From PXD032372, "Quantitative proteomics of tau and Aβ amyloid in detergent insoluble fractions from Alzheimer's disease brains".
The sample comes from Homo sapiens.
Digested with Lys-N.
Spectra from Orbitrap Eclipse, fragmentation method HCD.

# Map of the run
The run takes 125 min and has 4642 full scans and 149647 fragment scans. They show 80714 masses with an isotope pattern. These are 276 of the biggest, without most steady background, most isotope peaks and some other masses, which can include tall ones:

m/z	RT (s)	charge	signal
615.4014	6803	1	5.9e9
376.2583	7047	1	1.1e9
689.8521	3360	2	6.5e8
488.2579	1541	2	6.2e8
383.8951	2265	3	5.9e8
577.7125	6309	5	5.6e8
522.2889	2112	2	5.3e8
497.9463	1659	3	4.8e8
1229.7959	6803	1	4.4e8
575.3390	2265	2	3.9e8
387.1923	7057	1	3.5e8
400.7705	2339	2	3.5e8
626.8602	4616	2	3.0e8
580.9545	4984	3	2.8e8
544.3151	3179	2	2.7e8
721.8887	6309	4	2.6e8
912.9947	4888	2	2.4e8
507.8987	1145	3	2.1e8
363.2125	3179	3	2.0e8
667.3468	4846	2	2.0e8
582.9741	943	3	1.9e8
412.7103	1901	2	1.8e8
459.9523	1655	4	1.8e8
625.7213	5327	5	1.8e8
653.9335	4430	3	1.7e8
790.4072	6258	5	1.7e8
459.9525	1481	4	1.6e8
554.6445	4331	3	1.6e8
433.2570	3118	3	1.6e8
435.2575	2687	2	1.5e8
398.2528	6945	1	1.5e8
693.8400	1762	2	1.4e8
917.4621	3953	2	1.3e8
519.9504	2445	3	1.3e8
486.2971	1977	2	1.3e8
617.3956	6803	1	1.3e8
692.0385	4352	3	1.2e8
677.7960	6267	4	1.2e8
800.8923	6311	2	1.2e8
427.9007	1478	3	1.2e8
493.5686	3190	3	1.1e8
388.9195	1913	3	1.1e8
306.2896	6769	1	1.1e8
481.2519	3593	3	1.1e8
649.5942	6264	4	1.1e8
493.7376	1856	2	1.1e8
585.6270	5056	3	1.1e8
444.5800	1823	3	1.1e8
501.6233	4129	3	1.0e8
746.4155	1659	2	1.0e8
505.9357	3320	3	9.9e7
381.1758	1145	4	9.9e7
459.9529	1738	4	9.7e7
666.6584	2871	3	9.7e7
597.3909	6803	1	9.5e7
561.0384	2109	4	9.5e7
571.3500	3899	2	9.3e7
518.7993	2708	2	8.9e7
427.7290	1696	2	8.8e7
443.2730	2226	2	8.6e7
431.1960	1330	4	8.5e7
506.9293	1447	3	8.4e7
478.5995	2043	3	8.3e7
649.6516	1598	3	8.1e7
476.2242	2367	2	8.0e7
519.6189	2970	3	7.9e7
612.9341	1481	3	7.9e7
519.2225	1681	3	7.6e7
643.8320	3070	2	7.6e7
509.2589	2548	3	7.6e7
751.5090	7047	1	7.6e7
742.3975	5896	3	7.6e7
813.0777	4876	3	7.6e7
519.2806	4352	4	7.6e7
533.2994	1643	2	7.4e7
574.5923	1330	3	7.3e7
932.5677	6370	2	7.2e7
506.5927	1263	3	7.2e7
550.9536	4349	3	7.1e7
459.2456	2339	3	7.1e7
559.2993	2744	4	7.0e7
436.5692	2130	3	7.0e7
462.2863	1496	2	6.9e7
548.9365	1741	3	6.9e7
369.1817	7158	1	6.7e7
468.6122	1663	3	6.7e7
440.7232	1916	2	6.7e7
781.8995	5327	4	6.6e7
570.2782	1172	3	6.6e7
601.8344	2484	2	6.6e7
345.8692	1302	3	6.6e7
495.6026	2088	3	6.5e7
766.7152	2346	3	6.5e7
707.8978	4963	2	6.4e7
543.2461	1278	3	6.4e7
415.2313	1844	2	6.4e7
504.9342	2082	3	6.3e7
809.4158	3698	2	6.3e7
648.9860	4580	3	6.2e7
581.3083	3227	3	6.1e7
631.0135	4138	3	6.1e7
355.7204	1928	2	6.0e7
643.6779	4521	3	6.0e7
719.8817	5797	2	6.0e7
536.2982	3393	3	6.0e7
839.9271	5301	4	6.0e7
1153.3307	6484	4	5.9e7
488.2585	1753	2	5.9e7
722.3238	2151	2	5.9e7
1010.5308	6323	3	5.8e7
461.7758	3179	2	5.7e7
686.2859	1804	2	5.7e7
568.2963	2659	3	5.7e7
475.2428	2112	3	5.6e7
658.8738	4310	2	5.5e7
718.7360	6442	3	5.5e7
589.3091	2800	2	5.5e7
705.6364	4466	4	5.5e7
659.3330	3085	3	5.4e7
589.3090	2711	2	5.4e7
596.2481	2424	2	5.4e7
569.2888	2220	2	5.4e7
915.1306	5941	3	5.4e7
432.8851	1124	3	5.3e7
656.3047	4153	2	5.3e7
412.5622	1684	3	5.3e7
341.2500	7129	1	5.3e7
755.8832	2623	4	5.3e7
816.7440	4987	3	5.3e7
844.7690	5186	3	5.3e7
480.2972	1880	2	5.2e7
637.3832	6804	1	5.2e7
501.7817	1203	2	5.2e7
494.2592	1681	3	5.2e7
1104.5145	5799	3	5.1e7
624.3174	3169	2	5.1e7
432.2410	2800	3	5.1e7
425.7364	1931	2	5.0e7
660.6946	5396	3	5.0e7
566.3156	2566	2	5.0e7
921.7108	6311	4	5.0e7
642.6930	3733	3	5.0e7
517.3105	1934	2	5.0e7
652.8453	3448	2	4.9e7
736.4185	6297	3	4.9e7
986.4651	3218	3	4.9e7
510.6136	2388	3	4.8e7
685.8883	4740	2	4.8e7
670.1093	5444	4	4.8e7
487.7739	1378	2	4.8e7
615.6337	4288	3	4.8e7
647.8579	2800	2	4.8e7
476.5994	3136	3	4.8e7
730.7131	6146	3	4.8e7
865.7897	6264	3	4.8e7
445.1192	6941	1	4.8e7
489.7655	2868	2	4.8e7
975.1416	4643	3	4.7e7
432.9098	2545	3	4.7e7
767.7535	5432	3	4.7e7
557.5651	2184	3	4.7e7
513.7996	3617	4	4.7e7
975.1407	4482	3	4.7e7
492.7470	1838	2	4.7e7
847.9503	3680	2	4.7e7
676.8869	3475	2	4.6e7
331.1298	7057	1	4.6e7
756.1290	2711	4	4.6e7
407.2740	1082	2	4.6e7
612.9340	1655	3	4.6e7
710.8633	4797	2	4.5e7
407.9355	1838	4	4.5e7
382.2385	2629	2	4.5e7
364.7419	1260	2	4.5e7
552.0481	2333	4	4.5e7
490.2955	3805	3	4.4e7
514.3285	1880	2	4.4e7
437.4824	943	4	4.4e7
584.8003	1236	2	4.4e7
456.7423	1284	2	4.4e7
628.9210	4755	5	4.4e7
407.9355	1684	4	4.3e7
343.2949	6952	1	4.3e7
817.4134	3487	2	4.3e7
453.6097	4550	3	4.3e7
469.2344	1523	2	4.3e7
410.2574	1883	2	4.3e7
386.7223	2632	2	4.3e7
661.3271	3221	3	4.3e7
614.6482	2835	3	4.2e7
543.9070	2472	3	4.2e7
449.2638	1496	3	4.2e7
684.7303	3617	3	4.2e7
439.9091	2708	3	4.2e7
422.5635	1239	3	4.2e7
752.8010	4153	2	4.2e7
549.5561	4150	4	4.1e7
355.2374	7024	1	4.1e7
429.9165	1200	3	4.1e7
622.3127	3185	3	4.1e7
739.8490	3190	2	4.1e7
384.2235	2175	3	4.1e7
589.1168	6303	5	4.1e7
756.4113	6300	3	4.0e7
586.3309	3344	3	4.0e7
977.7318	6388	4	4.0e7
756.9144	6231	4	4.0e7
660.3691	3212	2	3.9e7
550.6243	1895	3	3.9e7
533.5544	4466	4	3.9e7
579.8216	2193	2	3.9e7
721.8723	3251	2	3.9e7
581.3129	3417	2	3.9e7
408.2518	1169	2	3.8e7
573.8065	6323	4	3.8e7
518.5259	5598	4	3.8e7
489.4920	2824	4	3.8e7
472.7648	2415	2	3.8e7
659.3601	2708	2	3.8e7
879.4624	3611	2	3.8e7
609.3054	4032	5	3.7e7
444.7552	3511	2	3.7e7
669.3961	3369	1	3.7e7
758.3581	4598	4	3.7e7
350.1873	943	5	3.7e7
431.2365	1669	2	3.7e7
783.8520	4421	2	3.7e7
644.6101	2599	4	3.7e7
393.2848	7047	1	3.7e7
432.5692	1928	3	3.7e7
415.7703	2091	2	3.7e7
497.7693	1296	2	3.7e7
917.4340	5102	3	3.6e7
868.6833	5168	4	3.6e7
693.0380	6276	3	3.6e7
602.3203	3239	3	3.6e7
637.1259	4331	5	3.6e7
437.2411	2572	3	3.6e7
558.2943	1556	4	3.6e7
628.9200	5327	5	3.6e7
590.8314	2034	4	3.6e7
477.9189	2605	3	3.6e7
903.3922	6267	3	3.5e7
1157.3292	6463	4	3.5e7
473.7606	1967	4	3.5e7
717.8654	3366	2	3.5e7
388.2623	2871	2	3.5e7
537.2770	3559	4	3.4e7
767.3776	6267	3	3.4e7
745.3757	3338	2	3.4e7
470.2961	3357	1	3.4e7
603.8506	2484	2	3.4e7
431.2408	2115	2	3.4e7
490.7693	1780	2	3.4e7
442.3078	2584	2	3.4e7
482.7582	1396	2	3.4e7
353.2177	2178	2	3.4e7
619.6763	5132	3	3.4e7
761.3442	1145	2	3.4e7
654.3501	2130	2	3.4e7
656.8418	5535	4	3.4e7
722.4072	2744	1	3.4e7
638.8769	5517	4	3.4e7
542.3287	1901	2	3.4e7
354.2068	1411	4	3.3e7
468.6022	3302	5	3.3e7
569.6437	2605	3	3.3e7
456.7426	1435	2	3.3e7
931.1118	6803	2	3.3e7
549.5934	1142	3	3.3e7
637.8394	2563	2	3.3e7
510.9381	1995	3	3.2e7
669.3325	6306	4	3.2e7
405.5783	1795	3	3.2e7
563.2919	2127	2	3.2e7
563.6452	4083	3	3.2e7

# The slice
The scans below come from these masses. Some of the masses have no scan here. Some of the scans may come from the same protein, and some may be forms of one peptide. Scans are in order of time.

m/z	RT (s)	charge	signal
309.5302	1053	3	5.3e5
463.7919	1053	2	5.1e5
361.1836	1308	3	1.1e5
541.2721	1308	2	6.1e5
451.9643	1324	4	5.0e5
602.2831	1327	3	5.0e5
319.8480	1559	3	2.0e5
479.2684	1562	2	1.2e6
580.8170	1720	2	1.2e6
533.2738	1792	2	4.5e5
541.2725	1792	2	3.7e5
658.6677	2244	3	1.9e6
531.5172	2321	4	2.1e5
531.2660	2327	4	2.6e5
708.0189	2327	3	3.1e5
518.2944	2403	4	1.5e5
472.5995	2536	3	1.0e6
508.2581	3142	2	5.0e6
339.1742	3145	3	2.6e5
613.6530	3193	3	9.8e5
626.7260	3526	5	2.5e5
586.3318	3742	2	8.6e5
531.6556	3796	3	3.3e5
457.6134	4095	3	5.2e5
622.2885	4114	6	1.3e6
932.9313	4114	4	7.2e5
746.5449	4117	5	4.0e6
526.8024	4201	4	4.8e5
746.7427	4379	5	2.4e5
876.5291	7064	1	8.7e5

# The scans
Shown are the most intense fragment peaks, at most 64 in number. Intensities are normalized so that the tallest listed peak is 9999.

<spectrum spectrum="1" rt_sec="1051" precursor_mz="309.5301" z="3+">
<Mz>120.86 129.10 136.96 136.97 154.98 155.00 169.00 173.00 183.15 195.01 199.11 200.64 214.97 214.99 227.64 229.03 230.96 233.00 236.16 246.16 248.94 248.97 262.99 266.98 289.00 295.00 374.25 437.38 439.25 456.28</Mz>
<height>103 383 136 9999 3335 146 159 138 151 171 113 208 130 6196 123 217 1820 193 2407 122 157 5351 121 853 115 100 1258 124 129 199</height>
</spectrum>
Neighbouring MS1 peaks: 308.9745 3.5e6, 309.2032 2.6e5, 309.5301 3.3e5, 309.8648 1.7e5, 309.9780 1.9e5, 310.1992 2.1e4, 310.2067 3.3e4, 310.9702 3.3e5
Matches:
- KVIDPKRA, highly likely, 90%
From: Heterogeneous nuclear ribonucleoprotein D0 (HNRNPD, Q14103)
Fragment assignments:
mz,ion
236.16,y4++
374.25,y3+
456.28,b4+
439.25,b4-NH3+
227.64,y4-NH3++
246.16,y2+

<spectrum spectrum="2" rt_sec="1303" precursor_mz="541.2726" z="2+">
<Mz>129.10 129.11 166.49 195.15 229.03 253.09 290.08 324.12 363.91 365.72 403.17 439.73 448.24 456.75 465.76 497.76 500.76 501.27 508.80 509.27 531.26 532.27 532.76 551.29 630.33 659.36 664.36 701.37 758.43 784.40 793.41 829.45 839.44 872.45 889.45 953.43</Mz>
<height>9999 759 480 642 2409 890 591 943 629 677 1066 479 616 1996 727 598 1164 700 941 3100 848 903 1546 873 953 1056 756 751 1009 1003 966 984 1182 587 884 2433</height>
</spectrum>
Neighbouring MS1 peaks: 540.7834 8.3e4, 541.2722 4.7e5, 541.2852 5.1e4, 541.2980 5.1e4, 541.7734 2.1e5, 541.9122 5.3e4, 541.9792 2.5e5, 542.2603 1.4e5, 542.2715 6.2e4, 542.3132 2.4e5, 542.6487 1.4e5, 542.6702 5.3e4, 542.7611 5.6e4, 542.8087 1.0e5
Matches:
- KC(+57.02)EIKVAM(+15.99)S, almost certain, 99%
From: Heterogeneous nuclear ribonucleoprotein D0 (HNRNPD, Q14103)
Fragment assignments:
mz,ion
509.27,parent-CH4SO++
953.43,y8+
532.76,parent-NH3++
403.17,internal C(+57.02)EI
659.36,b5+
758.43,b6+
829.45,b7+
793.41,y7+
324.12,y3+
532.27,parent-H2O++
253.09,y2+
889.45,y8-CH4SO+
551.29,y5+
531.26,b4+
664.36,y6+

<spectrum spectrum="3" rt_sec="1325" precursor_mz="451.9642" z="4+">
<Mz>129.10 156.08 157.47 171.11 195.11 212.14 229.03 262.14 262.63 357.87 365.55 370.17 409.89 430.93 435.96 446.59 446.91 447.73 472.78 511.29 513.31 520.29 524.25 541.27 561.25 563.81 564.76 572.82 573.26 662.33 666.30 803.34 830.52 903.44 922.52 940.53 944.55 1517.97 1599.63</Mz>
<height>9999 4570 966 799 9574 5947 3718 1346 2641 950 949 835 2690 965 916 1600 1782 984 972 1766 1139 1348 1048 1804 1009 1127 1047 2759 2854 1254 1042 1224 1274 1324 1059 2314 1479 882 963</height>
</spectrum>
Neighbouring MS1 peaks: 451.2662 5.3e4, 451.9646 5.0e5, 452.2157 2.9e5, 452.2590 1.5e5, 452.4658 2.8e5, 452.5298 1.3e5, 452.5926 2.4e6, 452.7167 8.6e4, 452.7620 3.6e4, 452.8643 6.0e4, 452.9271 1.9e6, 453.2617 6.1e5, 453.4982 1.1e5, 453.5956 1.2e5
Matches:
- KESESVDKVM(+15.99)DQKEH, highly likely, 90%
From: Heterogeneous nuclear ribonucleoprotein D0 (HNRNPD, Q14103)
Fragment assignments:
mz,ion
156.08,y1+
573.26,y9++
262.63,y4-NH3++
541.27,y4+
262.14,y4-H2O++
903.44,b8+
803.34,y6+
524.25,y4-NH3+
564.76,y9-NH3++
561.25,b5+

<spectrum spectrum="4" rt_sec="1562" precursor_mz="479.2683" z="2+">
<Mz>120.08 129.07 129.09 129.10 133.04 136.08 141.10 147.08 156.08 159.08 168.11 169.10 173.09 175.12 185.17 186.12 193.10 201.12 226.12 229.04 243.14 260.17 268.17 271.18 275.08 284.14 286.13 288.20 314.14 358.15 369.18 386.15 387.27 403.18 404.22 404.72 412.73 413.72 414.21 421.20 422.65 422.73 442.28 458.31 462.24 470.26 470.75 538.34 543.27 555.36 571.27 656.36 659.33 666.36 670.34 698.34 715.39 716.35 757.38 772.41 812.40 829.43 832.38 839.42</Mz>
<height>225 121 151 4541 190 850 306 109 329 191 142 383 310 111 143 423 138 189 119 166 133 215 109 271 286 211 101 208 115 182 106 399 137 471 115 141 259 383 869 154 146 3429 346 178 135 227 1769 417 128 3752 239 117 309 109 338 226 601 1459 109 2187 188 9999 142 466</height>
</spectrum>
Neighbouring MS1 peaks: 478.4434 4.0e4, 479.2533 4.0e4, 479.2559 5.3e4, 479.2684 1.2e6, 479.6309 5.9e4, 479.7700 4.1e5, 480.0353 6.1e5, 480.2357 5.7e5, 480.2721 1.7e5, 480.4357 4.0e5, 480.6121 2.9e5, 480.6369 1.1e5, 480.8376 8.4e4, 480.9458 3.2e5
Matches:
- KGGC(+57.02)PAVRL, almost certain, 99%
From: Ras/Rap GTPase-activating protein SynGAP (SYNGAP1, Q96PV0)
Fragment assignments:
mz,ion
829.43,y8+
555.36,y5+
772.41,y7+
470.75,parent-NH3++
715.39,y6+
403.18,b4+
186.12,b2+
538.34,y5-NH3+
386.15,b4-NH3+
413.72,b8++
169.10,b2-NH3+
670.34,b7+
275.08,internal GGC(+57.02)
271.18,y2-NH3+
571.27,b6+
470.26,parent-H2O++
288.20,y2+
133.04,immonium C(cam)
458.31,y4+
168.11,b2-H2O+
404.72,b8-H2O++
387.27,y3+
243.14,b3+
543.27,a6+
226.12,b3-NH3+
268.17,internal PAV
286.13,b6++

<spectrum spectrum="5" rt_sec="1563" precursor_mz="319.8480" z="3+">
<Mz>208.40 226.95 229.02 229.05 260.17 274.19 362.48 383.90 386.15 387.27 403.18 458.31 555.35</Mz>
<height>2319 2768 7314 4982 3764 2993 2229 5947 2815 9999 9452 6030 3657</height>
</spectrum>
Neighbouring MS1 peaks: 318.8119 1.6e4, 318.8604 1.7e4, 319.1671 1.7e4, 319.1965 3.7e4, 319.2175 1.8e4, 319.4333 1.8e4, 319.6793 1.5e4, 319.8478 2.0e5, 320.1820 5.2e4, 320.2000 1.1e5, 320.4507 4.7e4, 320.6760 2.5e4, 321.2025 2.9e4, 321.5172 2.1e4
Same neutral mass as scan 4, at another charge and at about the same time. Recurring here: scan 4's b4+, y3+, y4+ and y5+.
Matches:
- KGGC(+57.02)PAVRL, highly likely, 90%
From: Ras/Rap GTPase-activating protein SynGAP (SYNGAP1, Q96PV0)
Fragment assignments:
mz,ion
387.27,y3+
403.18,b4+
458.31,y4+
555.35,y5+
386.15,b4-NH3+

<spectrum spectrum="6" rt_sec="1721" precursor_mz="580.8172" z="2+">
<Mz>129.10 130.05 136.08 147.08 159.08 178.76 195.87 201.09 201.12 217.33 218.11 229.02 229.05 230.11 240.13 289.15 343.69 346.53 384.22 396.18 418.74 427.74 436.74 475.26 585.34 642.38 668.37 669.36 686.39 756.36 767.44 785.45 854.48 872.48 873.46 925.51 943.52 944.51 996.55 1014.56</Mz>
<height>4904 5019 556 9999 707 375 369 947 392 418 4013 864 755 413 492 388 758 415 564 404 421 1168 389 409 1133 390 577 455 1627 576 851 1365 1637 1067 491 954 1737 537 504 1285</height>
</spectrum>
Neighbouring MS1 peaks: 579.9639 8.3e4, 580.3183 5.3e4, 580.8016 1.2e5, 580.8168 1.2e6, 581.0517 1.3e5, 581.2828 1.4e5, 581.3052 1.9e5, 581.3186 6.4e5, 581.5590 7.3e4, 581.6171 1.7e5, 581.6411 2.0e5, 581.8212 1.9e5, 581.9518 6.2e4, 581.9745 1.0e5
Matches:
- KSQQLTVSAAQ, almost certain, 99%
From: Ras/Rap GTPase-activating protein SynGAP (SYNGAP1, Q96PV0)
Fragment assignments:
mz,ion
147.08,y1+
130.05,y1-NH3+
218.11,y2+
943.52,b9+
854.48,b8-H2O+
686.39,b6+
785.45,b7+
1014.56,b10+
427.74,b8-H2O++
585.34,b5+
872.48,b8+
925.51,b9-H2O+
201.09,y2-NH3+
767.44,b7-H2O+
343.69,b6++
159.08,internal SA
668.37,b6-H2O+
384.22,b7-H2O++
996.55,b10-H2O+
669.36,b6-NH3+
230.11,internal SAA
201.12,internal TV
436.74,b8++
289.15,y3+

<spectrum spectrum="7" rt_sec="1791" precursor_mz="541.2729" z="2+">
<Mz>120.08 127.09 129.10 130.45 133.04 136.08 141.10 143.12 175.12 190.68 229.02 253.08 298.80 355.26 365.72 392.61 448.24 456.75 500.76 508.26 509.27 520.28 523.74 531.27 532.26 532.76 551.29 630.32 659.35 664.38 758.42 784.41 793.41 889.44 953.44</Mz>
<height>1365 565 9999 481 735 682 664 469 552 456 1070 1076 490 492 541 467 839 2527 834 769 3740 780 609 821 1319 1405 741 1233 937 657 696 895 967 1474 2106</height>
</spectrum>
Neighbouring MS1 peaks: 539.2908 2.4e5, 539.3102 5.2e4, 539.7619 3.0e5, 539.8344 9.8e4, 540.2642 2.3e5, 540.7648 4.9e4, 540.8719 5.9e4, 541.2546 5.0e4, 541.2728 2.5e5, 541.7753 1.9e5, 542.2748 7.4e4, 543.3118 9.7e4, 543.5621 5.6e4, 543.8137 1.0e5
Same precursor as scan 2, but 8 min later. The peaks in common include that scan's b5+, b6+, y2+, y5+, y6+, y7+ and y8+.
Matches:
- KC(+57.02)EIKVAM(+15.99)S, almost certain, 99%
From: Heterogeneous nuclear ribonucleoprotein D0 (HNRNPD, Q14103)
Fragment assignments:
mz,ion
509.27,parent-CH4SO++
953.44,y8+
889.44,y8-CH4SO+
532.76,parent-NH3++
532.26,parent-H2O++
253.08,y2+
793.41,y7+
659.35,b5+
551.29,y5+
133.04,immonium C(cam)
758.42,b6+
664.38,y6+

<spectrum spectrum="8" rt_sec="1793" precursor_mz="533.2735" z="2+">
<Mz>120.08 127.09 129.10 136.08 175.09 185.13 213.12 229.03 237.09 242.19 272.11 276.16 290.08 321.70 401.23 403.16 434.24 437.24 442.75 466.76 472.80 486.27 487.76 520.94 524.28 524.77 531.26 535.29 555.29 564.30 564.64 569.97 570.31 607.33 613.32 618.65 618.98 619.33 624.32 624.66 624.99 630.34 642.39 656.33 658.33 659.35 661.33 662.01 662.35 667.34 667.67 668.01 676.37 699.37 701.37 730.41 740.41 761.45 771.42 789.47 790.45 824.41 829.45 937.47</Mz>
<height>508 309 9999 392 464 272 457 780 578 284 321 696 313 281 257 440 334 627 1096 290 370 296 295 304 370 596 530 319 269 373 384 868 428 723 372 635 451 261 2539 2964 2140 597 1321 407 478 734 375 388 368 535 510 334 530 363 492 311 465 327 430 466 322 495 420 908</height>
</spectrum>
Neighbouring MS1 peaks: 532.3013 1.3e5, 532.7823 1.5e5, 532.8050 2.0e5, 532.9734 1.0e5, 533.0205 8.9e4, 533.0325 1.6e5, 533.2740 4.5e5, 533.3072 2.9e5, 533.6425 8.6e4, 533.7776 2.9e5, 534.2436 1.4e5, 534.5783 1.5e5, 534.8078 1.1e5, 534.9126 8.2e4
Relative to scan 2, the neutral mass is about 16.00 Da lighter. Shared peaks include scan 2's b4+, b5+ and b7+. Shifted by that mass: scan 2's y2+ to 237.09, y5+ to 535.29.
Matches:
- KC(+57.02)EIKVAMS, highly likely, 90%
From: Heterogeneous nuclear ribonucleoprotein D0 (HNRNPD, Q14103)
Fragment assignments:
mz,ion
659.35,b5+
524.77,parent-NH3++
237.09,y2+
531.26,b4+
740.41,b6-H2O+
829.45,b7+
272.11,b2-NH3+
535.29,y5+

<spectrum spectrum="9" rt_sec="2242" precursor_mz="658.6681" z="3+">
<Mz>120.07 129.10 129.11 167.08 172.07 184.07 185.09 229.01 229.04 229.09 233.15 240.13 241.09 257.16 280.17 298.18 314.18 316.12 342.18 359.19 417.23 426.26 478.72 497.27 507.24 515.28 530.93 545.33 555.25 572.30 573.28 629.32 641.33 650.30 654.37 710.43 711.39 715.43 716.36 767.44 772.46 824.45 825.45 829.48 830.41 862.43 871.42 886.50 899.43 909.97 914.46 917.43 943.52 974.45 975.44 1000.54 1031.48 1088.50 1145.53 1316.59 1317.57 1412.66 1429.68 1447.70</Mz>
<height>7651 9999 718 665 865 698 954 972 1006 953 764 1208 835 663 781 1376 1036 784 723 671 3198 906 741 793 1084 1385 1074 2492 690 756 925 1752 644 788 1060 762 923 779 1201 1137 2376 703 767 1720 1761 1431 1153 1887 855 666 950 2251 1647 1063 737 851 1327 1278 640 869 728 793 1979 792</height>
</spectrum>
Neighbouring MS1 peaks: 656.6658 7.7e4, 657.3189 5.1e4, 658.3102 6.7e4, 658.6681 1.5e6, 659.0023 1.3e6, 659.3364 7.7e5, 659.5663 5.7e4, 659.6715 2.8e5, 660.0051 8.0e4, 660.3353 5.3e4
Matches:
- KEGSIGGSGGSGGGGGGGLKPSIT, almost certain, 99%
From: Ras/Rap GTPase-activating protein SynGAP (SYNGAP1, Q96PV0)
Fragment assignments:
mz,ion
120.07,y1+
417.23,y4+
545.33,y5+
772.46,y8+
917.43,b11+
1429.68,b19+
886.50,y10+
830.41,b10+
629.32,b7+
829.48,y9+
943.52,y11+
862.43,b22-H2O++
515.28,b5+
298.18,internal PSI
1031.48,b13+
1088.50,b14+
240.13,b2-H2O+
716.36,b8+
871.42,b22++
507.24,b13-H2O++
974.45,b12+
185.09,internal PS
229.09,internal GGGG
914.46,y23-H2O++
1316.59,b18+
172.07,internal GGG
899.43,b11-H2O+
1000.54,y12+
497.27,b5-H2O+
1412.66,b19-NH3+
280.17,internal PSI-H2O
715.43,y7+
233.15,y2+
572.30,b6+
478.72,b12-H2O++
167.08,internal PS-H2O
1145.53,b15+

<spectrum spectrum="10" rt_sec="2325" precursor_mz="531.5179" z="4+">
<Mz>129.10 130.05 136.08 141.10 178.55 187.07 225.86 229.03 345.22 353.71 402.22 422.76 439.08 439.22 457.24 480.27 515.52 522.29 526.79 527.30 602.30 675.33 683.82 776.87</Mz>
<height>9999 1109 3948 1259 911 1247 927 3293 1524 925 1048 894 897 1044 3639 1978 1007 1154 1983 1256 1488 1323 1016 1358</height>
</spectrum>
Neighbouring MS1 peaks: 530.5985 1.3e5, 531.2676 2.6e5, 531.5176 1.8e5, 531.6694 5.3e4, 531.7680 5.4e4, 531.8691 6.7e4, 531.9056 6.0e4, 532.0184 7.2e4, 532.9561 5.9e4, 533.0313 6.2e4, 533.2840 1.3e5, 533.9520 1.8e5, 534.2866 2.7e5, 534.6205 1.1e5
Matches:
- KEQAIGEYEDLRAENQKT with an M+1 precursor, highly likely, 90%
From: Shootin-1 (SHTN1, A0MZ66)
Fragment assignments:
mz,ion
136.08,immonium Y
457.24,b4+
480.27,y8++
602.30,y10++
776.87,y13++
675.33,y11-NH3++
439.22,b4-H2O+
683.82,y11++

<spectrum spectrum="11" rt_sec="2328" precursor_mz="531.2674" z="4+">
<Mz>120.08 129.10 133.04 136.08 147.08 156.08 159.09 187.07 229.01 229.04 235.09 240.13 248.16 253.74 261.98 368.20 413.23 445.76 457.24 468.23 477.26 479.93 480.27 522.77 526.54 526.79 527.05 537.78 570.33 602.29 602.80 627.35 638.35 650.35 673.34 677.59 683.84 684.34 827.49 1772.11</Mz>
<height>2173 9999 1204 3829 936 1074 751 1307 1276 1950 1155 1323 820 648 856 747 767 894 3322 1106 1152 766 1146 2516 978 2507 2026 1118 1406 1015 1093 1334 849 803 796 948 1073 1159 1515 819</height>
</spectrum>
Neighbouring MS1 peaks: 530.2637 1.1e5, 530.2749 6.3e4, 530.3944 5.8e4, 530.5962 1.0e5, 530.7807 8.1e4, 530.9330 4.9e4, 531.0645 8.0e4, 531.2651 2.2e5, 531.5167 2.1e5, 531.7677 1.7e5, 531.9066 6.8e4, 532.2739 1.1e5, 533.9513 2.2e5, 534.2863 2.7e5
Matches:
- KEQAIGEYEDLRAENQKT, highly likely, 90%
From: Shootin-1 (SHTN1, A0MZ66)
Fragment assignments:
mz,ion
136.08,immonium Y
457.24,b4+
570.33,b5+
627.35,b6+
240.13,b2-H2O+
684.34,y11++ M+1
480.27,y8++
537.78,y9++
683.84,y11++
248.16,y2+
368.20,b3-H2O+

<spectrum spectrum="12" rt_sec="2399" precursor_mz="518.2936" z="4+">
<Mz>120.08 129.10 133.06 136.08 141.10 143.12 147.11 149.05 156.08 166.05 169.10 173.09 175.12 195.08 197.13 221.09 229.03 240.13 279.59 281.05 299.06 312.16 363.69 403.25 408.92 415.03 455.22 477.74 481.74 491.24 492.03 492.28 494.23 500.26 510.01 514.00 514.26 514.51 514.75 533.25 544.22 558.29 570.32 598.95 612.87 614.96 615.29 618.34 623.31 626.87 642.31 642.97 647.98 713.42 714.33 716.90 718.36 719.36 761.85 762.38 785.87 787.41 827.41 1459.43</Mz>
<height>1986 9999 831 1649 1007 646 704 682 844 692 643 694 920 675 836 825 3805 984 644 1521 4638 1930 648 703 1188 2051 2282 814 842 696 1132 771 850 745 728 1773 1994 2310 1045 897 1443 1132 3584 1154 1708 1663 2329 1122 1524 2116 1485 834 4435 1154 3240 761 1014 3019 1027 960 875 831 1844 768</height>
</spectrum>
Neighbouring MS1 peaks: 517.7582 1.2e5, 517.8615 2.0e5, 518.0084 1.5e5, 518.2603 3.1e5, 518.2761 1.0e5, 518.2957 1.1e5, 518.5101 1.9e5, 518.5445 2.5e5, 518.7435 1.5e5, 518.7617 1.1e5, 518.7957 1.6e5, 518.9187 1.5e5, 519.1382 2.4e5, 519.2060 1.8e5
Matches:
- KQIKELRDQIVSVQEEK, highly likely, 90%
From: Shootin-1 (SHTN1, A0MZ66)
Fragment assignments:
mz,ion
129.10,y1-H2O+
570.32,b9++
719.36,y6+
615.29,y5-NH3+
626.87,b10++
120.08,b2-H2O++
240.13,b2-NH3+
533.25,y4+
147.11,y1+

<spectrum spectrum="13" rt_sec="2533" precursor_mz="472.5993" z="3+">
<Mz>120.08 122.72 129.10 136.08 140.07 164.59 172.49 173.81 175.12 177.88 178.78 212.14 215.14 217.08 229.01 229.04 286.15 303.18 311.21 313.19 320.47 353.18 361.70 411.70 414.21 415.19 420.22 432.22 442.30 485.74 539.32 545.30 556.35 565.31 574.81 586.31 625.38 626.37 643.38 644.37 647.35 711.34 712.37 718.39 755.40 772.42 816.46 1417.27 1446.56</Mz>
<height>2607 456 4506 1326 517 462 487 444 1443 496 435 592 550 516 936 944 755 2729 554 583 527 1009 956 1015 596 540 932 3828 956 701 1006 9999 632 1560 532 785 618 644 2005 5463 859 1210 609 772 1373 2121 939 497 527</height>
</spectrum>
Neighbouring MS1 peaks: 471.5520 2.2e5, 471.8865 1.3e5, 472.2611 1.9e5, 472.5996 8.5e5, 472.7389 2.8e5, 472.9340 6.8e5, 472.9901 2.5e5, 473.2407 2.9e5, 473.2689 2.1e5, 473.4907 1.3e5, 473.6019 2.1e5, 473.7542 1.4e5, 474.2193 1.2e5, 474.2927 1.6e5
Matches:
- KTVLNSEVLEQR, almost certain, 99%
From: Shootin-1 (SHTN1, A0MZ66)
Fragment assignments:
mz,ion
545.30,y4+
644.37,y5+
432.22,y3+
303.18,y2+
772.42,b7+
643.38,b6+
175.12,y1+
539.32,b5-NH3+
442.30,b4+
286.15,y2-NH3+
556.35,b5+
414.21,y3-H2O+
212.14,b2-H2O+
313.19,b6-H2O++
311.21,b3-H2O+
415.19,y3-NH3+
217.08,internal SE

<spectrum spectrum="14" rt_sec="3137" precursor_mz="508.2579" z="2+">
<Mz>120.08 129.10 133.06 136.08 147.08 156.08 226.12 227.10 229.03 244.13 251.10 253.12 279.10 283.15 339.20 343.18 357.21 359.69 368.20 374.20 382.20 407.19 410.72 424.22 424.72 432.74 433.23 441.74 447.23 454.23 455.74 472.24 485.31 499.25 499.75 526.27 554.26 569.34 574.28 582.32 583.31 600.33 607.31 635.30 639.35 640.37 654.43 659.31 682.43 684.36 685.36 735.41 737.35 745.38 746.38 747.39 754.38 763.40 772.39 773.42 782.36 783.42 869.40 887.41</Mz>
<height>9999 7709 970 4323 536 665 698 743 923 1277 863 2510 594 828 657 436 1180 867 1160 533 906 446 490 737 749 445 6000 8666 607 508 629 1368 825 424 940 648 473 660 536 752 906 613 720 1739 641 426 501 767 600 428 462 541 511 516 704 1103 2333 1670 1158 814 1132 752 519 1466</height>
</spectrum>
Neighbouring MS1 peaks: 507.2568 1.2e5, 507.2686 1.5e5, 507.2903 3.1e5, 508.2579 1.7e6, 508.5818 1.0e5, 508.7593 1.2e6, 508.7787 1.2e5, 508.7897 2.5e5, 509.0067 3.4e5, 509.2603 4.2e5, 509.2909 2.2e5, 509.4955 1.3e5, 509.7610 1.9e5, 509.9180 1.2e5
Matches:
- KDLKDYFS, almost certain, 99%
From: Heterogeneous nuclear ribonucleoprotein D0 (HNRNPD, Q14103)
Fragment assignments:
mz,ion
120.08,immonium F
136.08,immonium Y
253.12,y2+
754.38,y6-H2O+
763.40,b6+
887.41,y7+
472.24,internal DLKD
244.13,b2+
357.21,b3+
772.39,y6+
499.75,parent-NH3++
382.20,b6++
583.31,b5-NH3+
251.10,internal DY-CO
485.31,b4+
659.31,y5+
582.32,b5-H2O+
227.10,b2-NH3+
746.38,b6-NH3+
226.12,b2-H2O+
339.20,b3-H2O+
455.74,b7++
600.33,b5+
447.23,b7-NH3++
279.10,internal DY
735.41,a6+
869.40,y7-H2O+
745.38,b6-H2O+
554.26,internal KDYF
499.25,parent-H2O++

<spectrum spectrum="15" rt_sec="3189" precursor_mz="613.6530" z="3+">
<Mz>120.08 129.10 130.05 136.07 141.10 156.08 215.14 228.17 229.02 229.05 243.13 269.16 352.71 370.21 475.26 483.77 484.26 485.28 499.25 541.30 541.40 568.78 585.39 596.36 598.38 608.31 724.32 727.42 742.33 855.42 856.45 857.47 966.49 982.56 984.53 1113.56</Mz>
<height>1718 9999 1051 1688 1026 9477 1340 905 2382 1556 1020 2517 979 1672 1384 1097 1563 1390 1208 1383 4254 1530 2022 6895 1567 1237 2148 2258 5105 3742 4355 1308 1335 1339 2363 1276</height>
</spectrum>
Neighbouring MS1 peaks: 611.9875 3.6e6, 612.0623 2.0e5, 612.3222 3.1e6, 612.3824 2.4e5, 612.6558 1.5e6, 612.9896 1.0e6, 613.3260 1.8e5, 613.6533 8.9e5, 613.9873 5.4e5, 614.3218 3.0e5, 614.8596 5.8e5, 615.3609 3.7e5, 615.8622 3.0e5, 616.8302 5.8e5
Matches:
- KVKELEEQLENETLH, almost certain, 99%
From: Shootin-1 (SHTN1, A0MZ66)
Fragment assignments:
mz,ion
156.08,y1+
742.33,y6+
855.42,y7+
269.16,y2+
984.53,b8+
727.42,b6+
724.32,y6-H2O+
370.21,y3+
598.38,b5+
484.26,b8-NH3++
215.14,internal TL
499.25,y4+
483.77,b8-H2O++
243.13,internal EL
228.17,b2+

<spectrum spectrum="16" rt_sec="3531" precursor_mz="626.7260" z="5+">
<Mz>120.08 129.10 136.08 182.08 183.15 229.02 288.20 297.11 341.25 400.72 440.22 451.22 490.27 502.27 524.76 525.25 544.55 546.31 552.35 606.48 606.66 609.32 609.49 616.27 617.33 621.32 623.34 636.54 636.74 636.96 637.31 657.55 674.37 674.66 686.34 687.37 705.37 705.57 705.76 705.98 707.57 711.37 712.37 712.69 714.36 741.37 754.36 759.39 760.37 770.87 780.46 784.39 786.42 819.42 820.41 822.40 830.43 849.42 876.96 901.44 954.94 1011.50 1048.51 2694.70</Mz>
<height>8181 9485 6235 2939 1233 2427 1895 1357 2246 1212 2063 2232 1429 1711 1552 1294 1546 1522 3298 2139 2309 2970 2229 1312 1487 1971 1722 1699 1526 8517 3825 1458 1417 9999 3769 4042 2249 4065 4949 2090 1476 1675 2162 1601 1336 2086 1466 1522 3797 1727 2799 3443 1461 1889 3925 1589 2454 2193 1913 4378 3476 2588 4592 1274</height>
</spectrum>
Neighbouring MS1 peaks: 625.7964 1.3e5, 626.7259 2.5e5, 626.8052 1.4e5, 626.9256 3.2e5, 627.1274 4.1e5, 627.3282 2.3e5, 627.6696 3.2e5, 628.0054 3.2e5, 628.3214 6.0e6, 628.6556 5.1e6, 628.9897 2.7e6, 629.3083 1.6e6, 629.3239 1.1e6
Matches:
- KIVPNIDAGSIISDTERSDDGKESGKEIR, highly likely, 90%
From: Neurobeachin (NBEA, Q8NFP9)
Fragment assignments:
mz,ion
674.66,y18+++
636.96,y17+++
760.37,y21+++
954.94,y17++
552.35,b5+
780.46,b7+
1011.50,y18++
341.25,b3+
712.37,y19+++
741.37,y20+++
440.22,internal PNID
288.20,y2+
502.27,y9++
822.40,y23+++
546.31,b11-NH3++
400.72,y7-H2O++

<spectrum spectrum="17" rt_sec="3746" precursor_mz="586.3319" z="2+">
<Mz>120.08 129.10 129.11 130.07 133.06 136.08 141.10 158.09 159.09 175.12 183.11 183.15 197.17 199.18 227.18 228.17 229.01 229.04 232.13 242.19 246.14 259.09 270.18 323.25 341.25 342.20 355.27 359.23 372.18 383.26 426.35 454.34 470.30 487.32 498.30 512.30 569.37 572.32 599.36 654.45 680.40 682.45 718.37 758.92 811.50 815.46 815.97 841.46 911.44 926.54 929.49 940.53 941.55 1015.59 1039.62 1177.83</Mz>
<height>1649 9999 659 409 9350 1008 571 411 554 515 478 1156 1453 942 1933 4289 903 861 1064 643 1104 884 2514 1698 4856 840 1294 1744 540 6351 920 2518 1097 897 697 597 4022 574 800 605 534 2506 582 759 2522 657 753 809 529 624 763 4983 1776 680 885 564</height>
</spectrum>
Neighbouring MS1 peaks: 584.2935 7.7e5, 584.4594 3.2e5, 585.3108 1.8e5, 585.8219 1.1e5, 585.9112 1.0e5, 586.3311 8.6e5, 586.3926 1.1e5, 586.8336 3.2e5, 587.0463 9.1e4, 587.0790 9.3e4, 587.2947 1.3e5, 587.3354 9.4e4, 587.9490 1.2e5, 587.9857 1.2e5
Matches:
- KLVEVIEEVN, almost certain, 99%
From: Shootin-1 (SHTN1, A0MZ66)
Fragment assignments:
mz,ion
133.06,y1+
940.53,b8+
341.25,b3+
569.37,b5+
811.50,b7+
682.45,b6+
323.25,b3-H2O+
470.30,b4+
232.13,y2+
1039.62,b9+
342.20,internal LVE
242.19,b2+
654.45,a6+
372.18,internal IEE

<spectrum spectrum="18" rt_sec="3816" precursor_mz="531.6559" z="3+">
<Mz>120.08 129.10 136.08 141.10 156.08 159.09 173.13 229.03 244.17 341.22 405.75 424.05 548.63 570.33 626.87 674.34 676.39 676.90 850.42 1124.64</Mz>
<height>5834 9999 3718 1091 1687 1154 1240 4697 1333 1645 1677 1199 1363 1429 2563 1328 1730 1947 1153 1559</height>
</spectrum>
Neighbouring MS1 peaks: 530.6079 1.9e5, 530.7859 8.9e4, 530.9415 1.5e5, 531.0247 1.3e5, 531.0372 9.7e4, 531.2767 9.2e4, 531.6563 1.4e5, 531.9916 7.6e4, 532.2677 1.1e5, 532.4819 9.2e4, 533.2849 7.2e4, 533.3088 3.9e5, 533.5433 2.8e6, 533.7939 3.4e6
Matches:
- KLWIIEARELPPK, highly likely, 90%
From: Ras/Rap GTPase-activating protein SynGAP (SYNGAP1, Q96PV0)
Fragment assignments:
mz,ion
129.10,y1-H2O+
626.87,b10++
676.39,y11++
405.75,y7++
341.22,y3+
570.33,b9++
244.17,y2+
159.09,immonium W

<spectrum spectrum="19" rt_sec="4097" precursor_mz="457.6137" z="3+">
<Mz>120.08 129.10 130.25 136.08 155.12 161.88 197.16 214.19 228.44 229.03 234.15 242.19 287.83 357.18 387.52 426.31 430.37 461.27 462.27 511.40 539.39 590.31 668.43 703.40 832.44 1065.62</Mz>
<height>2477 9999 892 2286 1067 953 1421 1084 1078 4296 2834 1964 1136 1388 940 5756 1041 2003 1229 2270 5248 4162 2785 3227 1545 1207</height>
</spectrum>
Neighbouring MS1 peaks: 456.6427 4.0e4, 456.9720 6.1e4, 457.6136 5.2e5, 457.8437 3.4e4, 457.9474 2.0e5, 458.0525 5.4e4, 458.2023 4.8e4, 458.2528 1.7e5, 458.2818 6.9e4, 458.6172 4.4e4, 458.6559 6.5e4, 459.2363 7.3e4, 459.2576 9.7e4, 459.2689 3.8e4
Matches:
- KILAIELENLKS, almost certain, 99%
From: Shootin-1 (SHTN1, A0MZ66)
Fragment assignments:
mz,ion
426.31,b4+
539.39,b5+
590.31,y5+
703.40,y6+
234.15,y2+
668.43,b6+
511.40,a5+
461.27,y4+
242.19,b2+
832.44,y7+
357.18,internal LEN
214.19,a2+

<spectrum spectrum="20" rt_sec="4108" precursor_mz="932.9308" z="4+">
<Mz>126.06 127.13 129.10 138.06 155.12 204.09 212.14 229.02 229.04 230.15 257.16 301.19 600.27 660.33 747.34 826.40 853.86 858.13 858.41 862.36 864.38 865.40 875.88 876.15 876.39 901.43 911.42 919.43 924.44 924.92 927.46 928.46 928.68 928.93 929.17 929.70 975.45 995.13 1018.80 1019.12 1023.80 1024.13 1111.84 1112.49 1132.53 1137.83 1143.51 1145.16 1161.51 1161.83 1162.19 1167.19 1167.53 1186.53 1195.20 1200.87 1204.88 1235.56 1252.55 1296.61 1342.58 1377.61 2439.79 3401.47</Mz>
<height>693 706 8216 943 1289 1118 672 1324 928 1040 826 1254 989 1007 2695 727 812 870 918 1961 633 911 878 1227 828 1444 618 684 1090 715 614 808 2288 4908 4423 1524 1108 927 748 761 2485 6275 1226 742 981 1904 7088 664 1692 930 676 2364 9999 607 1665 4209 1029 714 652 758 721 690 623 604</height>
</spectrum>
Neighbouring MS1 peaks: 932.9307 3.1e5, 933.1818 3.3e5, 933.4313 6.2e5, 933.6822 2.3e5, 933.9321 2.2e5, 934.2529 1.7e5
Matches:
- KTAPFDSRFPNQNQTRNC(+57.02)WQNYLDFHRC(+57.02)Q, highly likely, 90%
From: Cytochrome c oxidase subunit 6B1 (COX6B1, P14854)
Fragment assignments:
mz,ion
1143.51,y26+++
1024.13,y23+++ M+1
928.93,parent-NH3++++ M+1
929.17,parent-NH3++++ M+2
1200.87,y28+++
747.34,y5+
1023.80,y23+++
1167.19,y27+++
928.68,parent-NH3++++
862.36,y6+
1161.51,y17-H2O++
301.19,b3+
975.45,y7+
230.15,b2+
660.33,b6+
600.27,y4+
858.41,b15-NH3++
826.40,b20+++
212.14,b2-H2O+
1252.55,y9+

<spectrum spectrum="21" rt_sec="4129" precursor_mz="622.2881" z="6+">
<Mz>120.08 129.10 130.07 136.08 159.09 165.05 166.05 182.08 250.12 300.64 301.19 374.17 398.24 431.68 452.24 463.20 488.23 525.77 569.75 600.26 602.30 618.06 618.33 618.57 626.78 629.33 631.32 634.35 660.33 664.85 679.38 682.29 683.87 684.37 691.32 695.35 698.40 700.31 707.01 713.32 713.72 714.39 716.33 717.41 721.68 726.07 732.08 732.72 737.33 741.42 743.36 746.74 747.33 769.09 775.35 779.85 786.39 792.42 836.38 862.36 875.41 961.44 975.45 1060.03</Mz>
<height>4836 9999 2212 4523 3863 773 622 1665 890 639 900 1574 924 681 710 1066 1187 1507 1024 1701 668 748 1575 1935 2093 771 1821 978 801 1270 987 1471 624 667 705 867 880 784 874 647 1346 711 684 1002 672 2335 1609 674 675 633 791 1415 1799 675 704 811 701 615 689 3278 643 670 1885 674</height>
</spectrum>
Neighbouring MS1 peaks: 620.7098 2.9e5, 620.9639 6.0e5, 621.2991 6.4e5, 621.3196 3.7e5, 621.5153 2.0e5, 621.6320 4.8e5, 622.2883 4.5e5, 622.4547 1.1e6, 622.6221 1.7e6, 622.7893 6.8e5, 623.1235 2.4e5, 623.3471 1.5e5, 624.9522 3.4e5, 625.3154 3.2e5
The same neutral mass as scan 20, at another charge and at about the same time. Recurring here: that scan's b3+, b6+, y4+, y5+, y6+ and y7+.
Matches:
- KTAPFDSRFPNQNQTRNC(+57.02)WQNYLDFHRC(+57.02)Q, almost certain, 99%
From: Cytochrome c oxidase subunit 6B1 (COX6B1, P14854)
Fragment assignments:
mz,ion
120.08,immonium F
136.08,immonium Y
159.09,immonium W
862.36,y6+
626.78,y9++
975.45,y7+
631.32,b11++
747.33,y5+
600.26,y4+
374.17,y5++
525.77,b9++
682.29,y10-NH3++
488.23,y7++
463.20,y3+
569.75,y8++
398.24,b4+
301.19,b3+
695.35,b12++
660.33,b6+
743.36,b13-H2O++
452.24,b8++
431.68,y6++
721.68,b18+++
300.64,y4++

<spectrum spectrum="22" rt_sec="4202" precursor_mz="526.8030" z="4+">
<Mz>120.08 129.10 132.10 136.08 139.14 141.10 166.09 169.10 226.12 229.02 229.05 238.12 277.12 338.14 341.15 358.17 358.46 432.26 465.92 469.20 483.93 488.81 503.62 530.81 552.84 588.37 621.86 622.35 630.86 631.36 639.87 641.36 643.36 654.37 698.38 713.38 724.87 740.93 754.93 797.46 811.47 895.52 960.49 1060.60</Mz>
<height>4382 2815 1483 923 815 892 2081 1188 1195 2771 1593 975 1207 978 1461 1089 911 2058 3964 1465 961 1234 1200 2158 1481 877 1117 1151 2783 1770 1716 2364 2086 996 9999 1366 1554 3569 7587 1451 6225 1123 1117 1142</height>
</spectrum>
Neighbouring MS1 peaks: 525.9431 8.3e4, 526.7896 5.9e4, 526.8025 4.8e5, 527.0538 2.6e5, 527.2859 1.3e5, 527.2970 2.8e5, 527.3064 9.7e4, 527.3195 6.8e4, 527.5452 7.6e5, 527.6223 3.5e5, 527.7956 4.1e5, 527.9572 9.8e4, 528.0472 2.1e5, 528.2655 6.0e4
Matches:
- KRQSHLLLQSSIPDQQLL, highly likely, 90%
From: Shootin-1 (SHTN1, A0MZ66)
Fragment assignments:
mz,ion
630.86,b11-H2O++
432.26,b7++
631.36,b11-NH3++
639.87,b11++
132.10,y1+
552.84,b9++
713.38,y6+
488.81,b8++

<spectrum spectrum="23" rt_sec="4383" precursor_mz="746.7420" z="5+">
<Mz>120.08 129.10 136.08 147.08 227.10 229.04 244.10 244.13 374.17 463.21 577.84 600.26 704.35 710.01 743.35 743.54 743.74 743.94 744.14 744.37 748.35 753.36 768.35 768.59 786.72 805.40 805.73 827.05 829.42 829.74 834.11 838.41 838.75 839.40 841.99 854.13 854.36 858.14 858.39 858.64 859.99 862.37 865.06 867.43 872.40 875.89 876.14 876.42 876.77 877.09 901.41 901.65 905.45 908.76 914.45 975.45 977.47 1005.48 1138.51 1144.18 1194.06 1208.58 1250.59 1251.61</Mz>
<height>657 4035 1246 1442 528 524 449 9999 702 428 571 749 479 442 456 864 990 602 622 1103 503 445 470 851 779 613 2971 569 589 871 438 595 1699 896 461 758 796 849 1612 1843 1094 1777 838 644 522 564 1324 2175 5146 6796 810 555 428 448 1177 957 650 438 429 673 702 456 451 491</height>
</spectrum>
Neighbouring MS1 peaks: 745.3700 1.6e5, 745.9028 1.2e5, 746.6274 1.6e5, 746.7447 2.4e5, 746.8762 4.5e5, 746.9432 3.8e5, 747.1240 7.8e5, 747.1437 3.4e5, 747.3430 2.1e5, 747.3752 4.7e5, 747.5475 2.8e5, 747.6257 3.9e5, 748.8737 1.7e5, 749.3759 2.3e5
Matches:
- KTAPFDSRFPNQN(+0.98)QTRNC(+57.02)WQNYLDFHRC(+57.02)Q, less likely, 15%
- KTAPFDSRFPNQNQTRN(+0.98)C(+57.02)WQNYLDFHRC(+57.02)Q, less likely, 15%
- KTAPFDSRFPN(+0.98)QNQTRNC(+57.02)WQNYLDFHRC(+57.02)Q, less likely, 15%
- KTAPFDSRFPNQNQTRNC(+57.02)WQN(+0.98)YLDFHRC(+57.02)Q, less likely, 15%
- something else, about even, 40%
Localization is not certain.
From: Cytochrome c oxidase subunit 6B1 (COX6B1, P14854), if the peptide is right
Fragment assignments for the first candidate:
mz,ion
862.37,y6+
147.08,y1+
136.08,immonium Y
975.45,y7+
600.26,y4+
374.17,y5++
120.08,immonium F
867.43,b15++
1138.51,y8+
463.21,y3+

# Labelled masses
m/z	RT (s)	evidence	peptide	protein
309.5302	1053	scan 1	KVIDPKRA	HNRNPD
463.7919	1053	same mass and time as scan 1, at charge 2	KVIDPKRA	HNRNPD
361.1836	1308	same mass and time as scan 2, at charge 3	KC(+57.02)EIKVAM(+15.99)S	HNRNPD
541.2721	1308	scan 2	KC(+57.02)EIKVAM(+15.99)S	HNRNPD
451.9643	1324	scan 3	KESESVDKVM(+15.99)DQKEH	HNRNPD
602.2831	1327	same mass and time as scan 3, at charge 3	KESESVDKVM(+15.99)DQKEH	HNRNPD
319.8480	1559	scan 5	KGGC(+57.02)PAVRL	SYNGAP1
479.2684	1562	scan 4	KGGC(+57.02)PAVRL	SYNGAP1
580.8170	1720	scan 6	KSQQLTVSAAQ	SYNGAP1
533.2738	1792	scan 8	KC(+57.02)EIKVAMS	HNRNPD
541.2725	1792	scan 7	KC(+57.02)EIKVAM(+15.99)S	HNRNPD
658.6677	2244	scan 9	KEGSIGGSGGSGGGGGGGLKPSIT	SYNGAP1
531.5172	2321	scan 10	KEQAIGEYEDLRAENQKT with an M+1 precursor	SHTN1
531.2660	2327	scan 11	KEQAIGEYEDLRAENQKT	SHTN1
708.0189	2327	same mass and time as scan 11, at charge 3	KEQAIGEYEDLRAENQKT	SHTN1
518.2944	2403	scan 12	KQIKELRDQIVSVQEEK	SHTN1
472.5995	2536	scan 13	KTVLNSEVLEQR	SHTN1
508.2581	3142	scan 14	KDLKDYFS	HNRNPD
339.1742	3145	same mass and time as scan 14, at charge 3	KDLKDYFS	HNRNPD
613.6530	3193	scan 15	KVKELEEQLENETLH	SHTN1
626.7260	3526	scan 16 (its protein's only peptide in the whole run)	KIVPNIDAGSIISDTERSDDGKESGKEIR	NBEA (rests on one peptide)
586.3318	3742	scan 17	KLVEVIEEVN	SHTN1
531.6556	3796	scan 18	KLWIIEARELPPK	SYNGAP1
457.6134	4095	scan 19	KILAIELENLKS	SHTN1
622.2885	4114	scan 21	KTAPFDSRFPNQNQTRNC(+57.02)WQNYLDFHRC(+57.02)Q	COX6B1
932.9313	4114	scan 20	KTAPFDSRFPNQNQTRNC(+57.02)WQNYLDFHRC(+57.02)Q	COX6B1
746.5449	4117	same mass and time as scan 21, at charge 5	KTAPFDSRFPNQNQTRNC(+57.02)WQNYLDFHRC(+57.02)Q	COX6B1
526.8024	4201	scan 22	KRQSHLLLQSSIPDQQLL	SHTN1
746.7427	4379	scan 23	KTAPFDSRFPNQN(+0.98)QTRNC(+57.02)WQNYLDFHRC(+57.02)Q (only a guess)	COX6B1, if the peptide is right
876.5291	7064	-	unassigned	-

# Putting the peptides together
- Scans 1, 2, 3, 7, 8 and 14: 4 peptides of Heterogeneous nuclear ribonucleoprotein D0 (HNRNPD, Q14103). These scans cover residues 111-118, 146-160, 165-172 and 251-259 of its 355 residues.
- Scans 4, 5, 6, 9 and 18: 4 peptides of Ras/Rap GTPase-activating protein SynGAP (SYNGAP1, Q96PV0). These scans cover residues 265-277, 394-402, 1072-1082 and 1111-1134 of its 1343 residues.
- Scans 10, 11, 12, 13, 15, 17, 19 and 22: 7 peptides of Shootin-1 (SHTN1, A0MZ66). These scans cover residues 17-34, 142-180, 186-197, 246-263 and 286-300 of its 631 residues.